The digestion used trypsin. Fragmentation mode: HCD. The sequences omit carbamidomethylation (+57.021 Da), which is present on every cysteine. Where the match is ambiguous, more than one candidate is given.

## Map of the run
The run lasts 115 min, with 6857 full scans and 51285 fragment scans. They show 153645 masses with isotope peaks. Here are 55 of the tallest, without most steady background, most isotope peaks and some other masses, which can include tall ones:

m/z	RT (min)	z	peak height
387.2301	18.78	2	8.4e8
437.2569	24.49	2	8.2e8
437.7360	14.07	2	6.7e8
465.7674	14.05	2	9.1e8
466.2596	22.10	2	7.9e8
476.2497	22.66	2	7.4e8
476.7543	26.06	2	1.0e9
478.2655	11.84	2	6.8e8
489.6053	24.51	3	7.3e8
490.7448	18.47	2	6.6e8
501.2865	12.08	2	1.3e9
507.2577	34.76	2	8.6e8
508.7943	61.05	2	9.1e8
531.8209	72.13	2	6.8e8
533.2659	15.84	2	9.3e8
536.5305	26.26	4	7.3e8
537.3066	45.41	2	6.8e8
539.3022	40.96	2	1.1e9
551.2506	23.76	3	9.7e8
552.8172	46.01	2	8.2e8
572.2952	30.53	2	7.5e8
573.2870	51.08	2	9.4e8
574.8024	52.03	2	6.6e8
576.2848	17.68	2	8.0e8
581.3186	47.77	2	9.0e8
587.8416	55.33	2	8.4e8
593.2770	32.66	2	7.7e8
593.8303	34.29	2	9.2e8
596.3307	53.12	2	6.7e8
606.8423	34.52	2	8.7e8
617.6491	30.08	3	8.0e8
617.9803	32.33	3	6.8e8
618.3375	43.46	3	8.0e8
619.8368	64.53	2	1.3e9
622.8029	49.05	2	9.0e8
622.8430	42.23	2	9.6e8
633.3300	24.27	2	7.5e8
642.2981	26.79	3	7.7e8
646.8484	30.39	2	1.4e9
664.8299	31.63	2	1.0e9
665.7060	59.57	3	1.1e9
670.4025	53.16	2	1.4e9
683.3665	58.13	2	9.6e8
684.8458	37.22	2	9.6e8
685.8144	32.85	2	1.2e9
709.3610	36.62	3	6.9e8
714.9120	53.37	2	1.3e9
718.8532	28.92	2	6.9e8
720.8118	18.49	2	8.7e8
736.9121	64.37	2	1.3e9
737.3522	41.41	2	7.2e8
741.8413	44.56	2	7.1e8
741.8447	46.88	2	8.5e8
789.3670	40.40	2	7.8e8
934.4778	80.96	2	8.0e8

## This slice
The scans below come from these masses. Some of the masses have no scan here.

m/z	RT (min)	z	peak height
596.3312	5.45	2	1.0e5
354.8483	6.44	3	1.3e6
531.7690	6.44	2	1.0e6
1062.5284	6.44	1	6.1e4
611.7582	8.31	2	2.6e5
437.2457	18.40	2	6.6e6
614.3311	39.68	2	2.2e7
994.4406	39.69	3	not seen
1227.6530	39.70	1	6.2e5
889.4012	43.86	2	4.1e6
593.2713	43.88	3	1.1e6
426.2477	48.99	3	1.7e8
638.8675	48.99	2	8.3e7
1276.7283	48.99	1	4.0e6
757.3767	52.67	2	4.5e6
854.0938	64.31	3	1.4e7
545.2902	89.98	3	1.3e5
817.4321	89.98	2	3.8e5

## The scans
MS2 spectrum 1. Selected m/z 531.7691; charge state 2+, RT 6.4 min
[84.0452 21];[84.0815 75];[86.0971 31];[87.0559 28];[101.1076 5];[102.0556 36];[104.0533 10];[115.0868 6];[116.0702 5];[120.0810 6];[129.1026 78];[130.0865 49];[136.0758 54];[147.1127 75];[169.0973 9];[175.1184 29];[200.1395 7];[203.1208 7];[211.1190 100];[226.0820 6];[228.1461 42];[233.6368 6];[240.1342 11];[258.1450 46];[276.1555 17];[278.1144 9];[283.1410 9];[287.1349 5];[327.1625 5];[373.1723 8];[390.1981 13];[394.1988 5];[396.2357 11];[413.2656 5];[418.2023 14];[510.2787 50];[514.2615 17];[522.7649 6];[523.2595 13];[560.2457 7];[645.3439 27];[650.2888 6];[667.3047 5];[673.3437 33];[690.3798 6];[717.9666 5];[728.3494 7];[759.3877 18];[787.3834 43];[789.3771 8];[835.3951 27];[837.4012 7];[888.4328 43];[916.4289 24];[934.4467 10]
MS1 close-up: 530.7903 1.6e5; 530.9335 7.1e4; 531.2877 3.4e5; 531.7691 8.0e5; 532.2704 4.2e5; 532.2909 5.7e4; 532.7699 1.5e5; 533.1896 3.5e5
Fragment assignments:
- 147.1127: y1
- 276.1555: y2
- 390.1981: y3
- 667.3047: y5
- 835.3951: y7
- 418.2023: y7^2+
- 228.1461: b2
- 396.2357: b4
- 510.2787: b5
- 673.3437: b6
- 787.3834: b7
- 394.1988: b7^2+
- 916.4289: b8
- 129.1026: y1-H2O
- 130.0865: y1-NH3
- 258.1450: y2-H2O
- 373.1723: y3-NH3
- 211.1190: b2-NH3
- 645.3439: a6
- 759.3877: a7
- 888.4328: a8
- 522.7649: prec-H2O^2+
- 523.2595: prec-NH3^2+
- 169.0973: PA internal
- 278.1144: NY internal
- 283.1410: PAN internal
- 560.2457: PANYN internal
- 84.0452: Imm-E-H2O
- 84.0815: Imm-K-NH3
- 87.0559: Imm-N
- 101.1076: Imm-K
- 102.0556: Imm-E
- 136.0758: Imm-Y
Match: ARPANYNEK (almost certain, 99%)

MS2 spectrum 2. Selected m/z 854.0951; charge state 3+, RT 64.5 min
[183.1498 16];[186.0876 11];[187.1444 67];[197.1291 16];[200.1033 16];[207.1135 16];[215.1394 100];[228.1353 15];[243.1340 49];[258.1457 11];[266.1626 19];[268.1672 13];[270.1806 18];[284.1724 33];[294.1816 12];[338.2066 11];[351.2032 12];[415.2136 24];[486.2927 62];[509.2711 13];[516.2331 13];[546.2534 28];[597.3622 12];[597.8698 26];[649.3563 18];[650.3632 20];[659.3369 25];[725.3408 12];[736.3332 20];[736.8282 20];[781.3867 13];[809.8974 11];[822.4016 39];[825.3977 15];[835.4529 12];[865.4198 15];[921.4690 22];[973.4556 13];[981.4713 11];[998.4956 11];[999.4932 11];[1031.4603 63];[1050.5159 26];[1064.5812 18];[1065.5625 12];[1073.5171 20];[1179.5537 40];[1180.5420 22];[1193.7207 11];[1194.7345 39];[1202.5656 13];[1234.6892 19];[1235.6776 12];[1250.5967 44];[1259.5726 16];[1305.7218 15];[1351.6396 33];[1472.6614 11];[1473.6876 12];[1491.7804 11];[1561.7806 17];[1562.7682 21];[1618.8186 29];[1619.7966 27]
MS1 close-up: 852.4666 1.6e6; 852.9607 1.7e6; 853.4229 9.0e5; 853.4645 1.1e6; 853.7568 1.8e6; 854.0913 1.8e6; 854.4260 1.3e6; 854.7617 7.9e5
Fragment assignments: no assignments
Match: no confident match
Seems to contain ions of: ELLNGQSAQGPLTAEEVYLMMHK (3+), giving b2 243.1340, y2 284.1724, y3 415.2136, y4 546.2534, y5 659.3369, y6 822.4016, y7 921.4690, b10 998.4956, y8 1050.5159, y9 1179.5537, y10 1250.5967, y11 1351.6396, y13 1561.7806

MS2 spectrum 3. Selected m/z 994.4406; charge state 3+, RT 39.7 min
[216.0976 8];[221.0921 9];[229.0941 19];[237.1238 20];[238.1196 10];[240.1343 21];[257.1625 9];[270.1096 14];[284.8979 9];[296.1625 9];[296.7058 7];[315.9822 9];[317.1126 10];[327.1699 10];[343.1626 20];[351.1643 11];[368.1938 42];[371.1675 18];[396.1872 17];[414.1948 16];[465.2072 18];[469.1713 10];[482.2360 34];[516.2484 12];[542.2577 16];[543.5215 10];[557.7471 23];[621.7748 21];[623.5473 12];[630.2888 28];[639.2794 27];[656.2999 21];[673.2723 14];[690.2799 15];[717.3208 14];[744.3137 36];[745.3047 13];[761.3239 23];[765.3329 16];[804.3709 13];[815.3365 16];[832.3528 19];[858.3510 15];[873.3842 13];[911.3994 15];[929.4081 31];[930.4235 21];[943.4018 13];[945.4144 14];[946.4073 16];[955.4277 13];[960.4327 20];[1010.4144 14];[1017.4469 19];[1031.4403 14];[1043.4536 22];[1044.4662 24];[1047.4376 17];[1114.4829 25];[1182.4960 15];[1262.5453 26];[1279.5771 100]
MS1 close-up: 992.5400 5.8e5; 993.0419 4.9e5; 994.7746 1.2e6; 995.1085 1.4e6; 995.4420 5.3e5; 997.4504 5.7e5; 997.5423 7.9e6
Fragment assignments:
- 1017.4469: y9
- 1114.4829: y10
- 557.7471: y10^2+
- 621.7748: y12^2+
- 1010.4144: y19^2+
- 960.4327: b11
- 832.3528: b17-NH3^2+
Match: HPPITEGGGGGCPFMQGGGAPTESSQHSEL via the M+2 peak (about even, 55%)

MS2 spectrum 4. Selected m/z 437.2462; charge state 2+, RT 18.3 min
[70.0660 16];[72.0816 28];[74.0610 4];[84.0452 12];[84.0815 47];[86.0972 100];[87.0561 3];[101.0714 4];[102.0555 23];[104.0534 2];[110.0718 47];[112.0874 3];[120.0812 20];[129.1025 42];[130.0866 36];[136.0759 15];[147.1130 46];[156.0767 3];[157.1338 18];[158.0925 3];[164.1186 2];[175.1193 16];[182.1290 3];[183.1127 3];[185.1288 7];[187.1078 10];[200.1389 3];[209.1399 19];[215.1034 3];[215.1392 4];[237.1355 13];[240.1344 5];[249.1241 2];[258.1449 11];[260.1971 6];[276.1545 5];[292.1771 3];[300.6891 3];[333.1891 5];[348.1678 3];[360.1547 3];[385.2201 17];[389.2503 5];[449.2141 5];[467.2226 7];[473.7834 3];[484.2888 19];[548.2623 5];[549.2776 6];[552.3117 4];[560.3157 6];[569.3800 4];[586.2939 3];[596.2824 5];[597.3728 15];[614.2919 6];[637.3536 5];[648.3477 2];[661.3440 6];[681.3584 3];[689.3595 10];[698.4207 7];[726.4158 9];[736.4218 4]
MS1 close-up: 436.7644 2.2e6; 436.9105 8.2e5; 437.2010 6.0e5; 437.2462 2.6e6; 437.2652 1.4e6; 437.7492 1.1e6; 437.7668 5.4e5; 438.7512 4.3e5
Fragment assignments:
- 147.1130: y1
- 260.1971: y2
- 637.3536: y5
- 736.4218: y6
- 237.1355: b2
- 467.2226: b4
- 614.2919: b5
- 129.1025: y1-H2O
- 130.0866: y1-NH3
- 348.1678: b3-H2O
- 449.2141: b4-H2O
- 596.2824: b5-H2O
- 209.1399: a2
- 586.2939: a5
- 249.1241: TF internal
- 72.0816: Imm-V
- 74.0610: Imm-T
- 84.0452: Imm-E-H2O
- 84.0815: Imm-K-NH3
- 86.0972: Imm-L/I
- 102.0555: Imm-E
- 110.0718: Imm-H
- 120.0812: Imm-F
Match: HVETFLK (almost certain, 99%)

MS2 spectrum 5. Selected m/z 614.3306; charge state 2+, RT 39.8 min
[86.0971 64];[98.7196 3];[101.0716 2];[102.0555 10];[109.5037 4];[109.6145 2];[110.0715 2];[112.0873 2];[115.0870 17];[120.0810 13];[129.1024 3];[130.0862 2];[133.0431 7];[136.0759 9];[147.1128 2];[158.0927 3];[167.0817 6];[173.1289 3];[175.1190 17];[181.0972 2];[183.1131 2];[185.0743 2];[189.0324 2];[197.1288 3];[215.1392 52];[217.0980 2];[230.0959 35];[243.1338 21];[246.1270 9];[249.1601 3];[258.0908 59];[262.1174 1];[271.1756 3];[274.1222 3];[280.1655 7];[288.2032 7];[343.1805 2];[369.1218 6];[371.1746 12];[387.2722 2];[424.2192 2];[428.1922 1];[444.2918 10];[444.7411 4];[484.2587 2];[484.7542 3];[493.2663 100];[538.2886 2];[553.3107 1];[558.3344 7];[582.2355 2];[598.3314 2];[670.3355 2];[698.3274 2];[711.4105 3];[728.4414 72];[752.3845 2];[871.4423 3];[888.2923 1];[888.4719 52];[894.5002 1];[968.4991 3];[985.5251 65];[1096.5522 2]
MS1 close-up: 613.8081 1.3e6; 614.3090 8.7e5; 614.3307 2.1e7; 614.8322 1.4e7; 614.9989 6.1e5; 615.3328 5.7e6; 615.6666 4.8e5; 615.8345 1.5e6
Fragment assignments:
- 175.1190: y1
- 288.2032: y2
- 387.2722: y3
- 444.2918: y4
- 558.3344: y5
- 728.4414: y7
- 888.4719: y8
- 444.7411: y8^2+
- 985.5251: y9
- 493.2663: y9^2+
- 243.1338: b2
- 158.0927: y1-NH3
- 271.1756: y2-NH3
- 598.3314: y6-NH3
- 711.4105: y7-NH3
- 871.4423: y8-NH3
- 968.4991: y9-NH3
- 484.7542: y9-NH3^2+
- 1096.5522: y10-H2O
- 215.1392: a2
- 230.0959: PC-CO internal
- 246.1270: CL-CO internal
- 258.0908: PC internal
- 274.1222: CL internal
- 371.1746: PCL internal
- 86.0971: Imm-L/I
- 102.0555: Imm-E
- 112.0873: Imm-R-NH3
- 133.0431: Imm-C(cam)
Match: LEPCLGNGVLR (almost certain, 99%)

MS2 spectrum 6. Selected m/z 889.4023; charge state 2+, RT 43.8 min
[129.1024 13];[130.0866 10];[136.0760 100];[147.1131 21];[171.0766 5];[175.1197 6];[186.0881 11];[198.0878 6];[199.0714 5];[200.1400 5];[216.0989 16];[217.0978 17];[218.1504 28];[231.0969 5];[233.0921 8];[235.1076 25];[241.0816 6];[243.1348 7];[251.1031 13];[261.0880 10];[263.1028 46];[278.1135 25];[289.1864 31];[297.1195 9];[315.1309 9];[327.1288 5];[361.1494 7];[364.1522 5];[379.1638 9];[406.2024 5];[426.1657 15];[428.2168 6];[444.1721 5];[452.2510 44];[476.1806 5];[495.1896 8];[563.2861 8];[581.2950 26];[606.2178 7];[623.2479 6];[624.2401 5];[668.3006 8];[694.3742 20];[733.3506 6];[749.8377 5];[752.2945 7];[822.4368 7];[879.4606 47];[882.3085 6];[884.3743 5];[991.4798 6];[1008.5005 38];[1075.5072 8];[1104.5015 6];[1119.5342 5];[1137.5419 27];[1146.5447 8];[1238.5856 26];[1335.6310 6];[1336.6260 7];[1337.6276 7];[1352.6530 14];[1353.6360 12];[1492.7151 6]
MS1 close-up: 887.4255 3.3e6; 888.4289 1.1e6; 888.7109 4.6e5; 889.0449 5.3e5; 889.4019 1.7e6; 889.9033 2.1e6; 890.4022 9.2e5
Fragment assignments:
- 147.1131: y1
- 218.1504: y2
- 289.1864: y3
- 452.2510: y4
- 581.2950: y5
- 694.3742: y6
- 822.4368: y7
- 879.4606: y8
- 1008.5005: y9
- 1137.5419: y10
- 1238.5856: y11
- 263.1028: b2
- 426.1657: b3
- 129.1024: y1-H2O
- 130.0866: y1-NH3
- 200.1400: y2-H2O
- 563.2861: y5-H2O
- 991.4798: y9-NH3
- 1119.5342: y10-H2O
- 668.3006: y12-NH3^2+
- 749.8377: y13-NH3^2+
- 623.2479: b5-H2O
- 752.2945: b6-H2O
- 882.3085: b7-NH3
- 235.1076: a2
- 186.0881: GQ internal
- 198.0878: NT-H2O internal
- 216.0989: NT internal
- 231.0969: TE internal
- 243.1348: LE internal
- 278.1135: YN internal
- 297.1195: EGQ-H2O internal
- 315.1309: EGQ internal
- 361.1494: YNT-H2O internal
- 364.1522: EYA internal
- 379.1638: YNT internal
- 428.2168: EGQL internal
- 444.1721: EEGQ internal
- 136.0760: Imm-Y
Match: FDYNTEEGQLEYAAK (almost certain, 99%)

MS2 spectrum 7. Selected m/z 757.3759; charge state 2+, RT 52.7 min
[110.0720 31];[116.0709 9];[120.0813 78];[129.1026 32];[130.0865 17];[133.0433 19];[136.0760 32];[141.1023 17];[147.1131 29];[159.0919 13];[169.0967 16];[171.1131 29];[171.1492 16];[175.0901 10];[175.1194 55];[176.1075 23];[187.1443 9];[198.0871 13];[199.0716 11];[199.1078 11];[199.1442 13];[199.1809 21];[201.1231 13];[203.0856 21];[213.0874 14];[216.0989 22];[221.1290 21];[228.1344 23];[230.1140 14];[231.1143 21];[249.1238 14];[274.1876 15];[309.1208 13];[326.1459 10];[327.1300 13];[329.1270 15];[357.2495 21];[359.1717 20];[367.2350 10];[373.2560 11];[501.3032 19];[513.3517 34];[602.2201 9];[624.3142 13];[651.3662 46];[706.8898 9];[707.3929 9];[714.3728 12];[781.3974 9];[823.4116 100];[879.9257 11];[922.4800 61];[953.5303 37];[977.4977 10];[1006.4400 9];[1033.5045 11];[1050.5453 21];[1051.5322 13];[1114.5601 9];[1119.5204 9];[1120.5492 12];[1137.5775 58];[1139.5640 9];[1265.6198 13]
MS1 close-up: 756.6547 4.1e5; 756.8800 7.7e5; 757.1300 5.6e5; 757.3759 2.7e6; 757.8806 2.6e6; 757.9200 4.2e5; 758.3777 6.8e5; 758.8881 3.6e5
Fragment assignments:
- 175.1194: y1
- 274.1876: y2
- 373.2560: y3
- 651.3662: y5
- 823.4116: y7
- 922.4800: y8
- 1050.5453: y9
- 1137.5775: y10
- 1265.6198: y11
- 249.1238: b2
- 1033.5045: y9-NH3
- 1120.5492: y10-NH3
- 624.3142: y11-H2O^2+
- 231.1143: b2-H2O
- 359.1717: b3-H2O
- 221.1290: a2
- 171.1492: VV-CO internal
- 198.0871: QS-H2O internal
- 199.1442: VV internal
- 216.0989: QS internal
- 228.1344: QV internal
- 230.1140: TQ internal
- 120.0813: Imm-F
Match: FTQSQVGDMFVVR (almost certain, 99%)

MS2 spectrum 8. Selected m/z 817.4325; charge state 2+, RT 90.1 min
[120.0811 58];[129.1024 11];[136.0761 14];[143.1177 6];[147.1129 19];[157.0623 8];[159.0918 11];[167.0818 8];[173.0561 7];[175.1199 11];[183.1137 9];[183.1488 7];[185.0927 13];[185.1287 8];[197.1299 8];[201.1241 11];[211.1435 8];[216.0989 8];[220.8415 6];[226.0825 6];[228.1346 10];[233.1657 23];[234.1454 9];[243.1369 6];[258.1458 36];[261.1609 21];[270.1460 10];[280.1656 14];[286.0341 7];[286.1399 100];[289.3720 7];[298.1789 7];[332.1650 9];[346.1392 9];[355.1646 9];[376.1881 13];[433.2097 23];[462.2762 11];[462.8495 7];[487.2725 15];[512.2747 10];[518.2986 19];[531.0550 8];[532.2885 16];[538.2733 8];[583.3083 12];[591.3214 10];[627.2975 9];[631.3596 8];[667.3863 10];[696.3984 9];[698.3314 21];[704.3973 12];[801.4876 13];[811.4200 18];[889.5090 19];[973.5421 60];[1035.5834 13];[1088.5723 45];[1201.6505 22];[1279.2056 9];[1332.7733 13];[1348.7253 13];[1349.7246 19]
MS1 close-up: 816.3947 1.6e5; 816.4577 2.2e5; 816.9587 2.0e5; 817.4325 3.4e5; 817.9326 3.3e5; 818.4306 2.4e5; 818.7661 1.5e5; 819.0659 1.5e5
Fragment assignments:
- 147.1129: y1
- 462.2762: y4
- 591.3214: y5
- 704.3973: y6
- 973.5421: y9
- 487.2725: y9^2+
- 1088.5723: y10
- 1201.6505: y11
- 1348.7253: y12
- 173.0561: b2
- 286.1399: b3
- 433.2097: b4
- 129.1024: y1-H2O
- 258.1458: a3
- 185.1287: AL internal
- 233.1657: IF-CO internal
- 243.1369: LE internal
- 261.1609: IF internal
- 270.1460: PTA internal
- 376.1881: FID internal
- 512.2747: PTALE internal
- 583.3083: PTALEA internal
- 120.0811: Imm-F
- 1349.7246: y12 isotope
Match: DGIFIDPTALEALMK (almost certain, 99%)

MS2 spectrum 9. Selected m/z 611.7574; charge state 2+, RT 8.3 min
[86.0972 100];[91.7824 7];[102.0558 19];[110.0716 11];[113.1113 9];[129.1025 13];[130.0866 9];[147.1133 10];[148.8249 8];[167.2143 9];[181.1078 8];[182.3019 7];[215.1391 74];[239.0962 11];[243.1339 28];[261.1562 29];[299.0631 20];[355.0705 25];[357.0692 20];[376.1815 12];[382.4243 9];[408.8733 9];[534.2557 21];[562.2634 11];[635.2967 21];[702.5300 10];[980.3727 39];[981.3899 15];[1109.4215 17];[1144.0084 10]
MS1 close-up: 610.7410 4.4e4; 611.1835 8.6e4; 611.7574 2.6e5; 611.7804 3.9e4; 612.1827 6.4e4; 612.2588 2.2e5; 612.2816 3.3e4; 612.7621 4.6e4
Fragment assignments:
- 147.1133: y1
- 261.1562: y3
- 376.1815: y4
- 534.2557: y6
- 635.2967: y7
- 980.3727: y10
- 1109.4215: y11
- 243.1339: b2
- 129.1025: y1-H2O
- 130.0866: y1-NH3
- 215.1391: a2
- 86.0972: Imm-L/I
- 102.0558: Imm-E
Match: LEDDDTGTDGGK (almost certain, 99%)

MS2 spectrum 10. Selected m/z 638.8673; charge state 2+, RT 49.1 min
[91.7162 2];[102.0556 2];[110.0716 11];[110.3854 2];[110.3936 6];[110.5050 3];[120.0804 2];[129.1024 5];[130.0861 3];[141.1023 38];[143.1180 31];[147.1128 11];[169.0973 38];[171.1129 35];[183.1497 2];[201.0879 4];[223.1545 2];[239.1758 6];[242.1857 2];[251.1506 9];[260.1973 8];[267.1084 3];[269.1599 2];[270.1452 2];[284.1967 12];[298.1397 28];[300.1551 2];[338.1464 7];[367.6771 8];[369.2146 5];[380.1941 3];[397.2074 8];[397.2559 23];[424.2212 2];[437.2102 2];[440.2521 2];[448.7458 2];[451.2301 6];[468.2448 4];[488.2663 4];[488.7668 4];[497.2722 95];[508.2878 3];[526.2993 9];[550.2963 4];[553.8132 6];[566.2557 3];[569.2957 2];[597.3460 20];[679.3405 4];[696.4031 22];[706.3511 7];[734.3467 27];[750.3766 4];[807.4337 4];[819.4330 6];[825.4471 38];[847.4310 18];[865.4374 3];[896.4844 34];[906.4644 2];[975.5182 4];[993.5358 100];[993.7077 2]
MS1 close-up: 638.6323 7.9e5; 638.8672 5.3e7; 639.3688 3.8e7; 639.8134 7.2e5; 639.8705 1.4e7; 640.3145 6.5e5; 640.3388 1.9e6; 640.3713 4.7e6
Fragment assignments:
- 147.1128: y1
- 260.1973: y2
- 397.2559: y3
- 526.2993: y4
- 696.4031: y6
- 825.4471: y7
- 896.4844: y8
- 448.7458: y8^2+
- 993.5358: y9
- 497.2722: y9^2+
- 553.8132: y10^2+
- 171.1129: b2
- 284.1967: b3
- 129.1024: y1-H2O
- 130.0861: y1-NH3
- 242.1857: y2-H2O
- 508.2878: y4-H2O
- 807.4337: y7-H2O
- 975.5182: y9-H2O
- 488.2663: y9-H2O^2+
- 143.1180: a2
- 141.1023: PA-CO internal
- 169.0973: PA internal
- 201.0879: AE internal
- 223.1545: HL-CO internal
- 251.1506: HL internal
- 267.1084: EH internal
- 298.1397: PAE internal
- 300.1551: AEV internal
- 338.1464: AEH internal
- 380.1941: EHL internal
- 397.2074: PAEV internal
- 451.2301: AEHL internal
- 468.2448: PAEVA internal
- 102.0556: Imm-E
- 110.0716: Imm-H
- 488.7668: y9-H2O^2+ isotope
Match: GLIPAEVAEHLK (almost certain, 99%)

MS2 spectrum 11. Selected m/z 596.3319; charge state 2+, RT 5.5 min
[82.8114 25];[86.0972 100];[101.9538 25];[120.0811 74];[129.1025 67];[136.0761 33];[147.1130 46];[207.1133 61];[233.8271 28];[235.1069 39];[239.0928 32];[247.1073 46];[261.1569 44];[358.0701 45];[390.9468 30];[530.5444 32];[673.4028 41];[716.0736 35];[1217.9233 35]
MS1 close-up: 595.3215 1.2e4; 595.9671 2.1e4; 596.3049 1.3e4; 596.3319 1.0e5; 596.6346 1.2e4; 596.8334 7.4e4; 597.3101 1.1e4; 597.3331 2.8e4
Fragment assignments: no assignments
Match: unknown

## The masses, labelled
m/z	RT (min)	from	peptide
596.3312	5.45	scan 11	no label
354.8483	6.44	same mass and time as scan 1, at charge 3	ARPANYNEK
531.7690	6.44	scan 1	ARPANYNEK
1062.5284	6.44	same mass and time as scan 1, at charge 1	ARPANYNEK
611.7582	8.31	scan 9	LEDDDTGTDGGK
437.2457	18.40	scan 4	HVETFLK
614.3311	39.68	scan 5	LEPCLGNGVLR
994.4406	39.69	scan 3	HPPITEGGGGGCPFMQGGGAPTESSQHSEL via the M+2 peak (uncertain)
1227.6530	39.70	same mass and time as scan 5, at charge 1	LEPCLGNGVLR
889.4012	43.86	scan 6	FDYNTEEGQLEYAAK
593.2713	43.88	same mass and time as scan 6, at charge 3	FDYNTEEGQLEYAAK
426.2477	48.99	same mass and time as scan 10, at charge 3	GLIPAEVAEHLK
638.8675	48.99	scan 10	GLIPAEVAEHLK
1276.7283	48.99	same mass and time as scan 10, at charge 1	GLIPAEVAEHLK
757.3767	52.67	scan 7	FTQSQVGDMFVVR
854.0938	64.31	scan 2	no label
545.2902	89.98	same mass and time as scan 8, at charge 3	DGIFIDPTALEALMK
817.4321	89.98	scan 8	DGIFIDPTALEALMK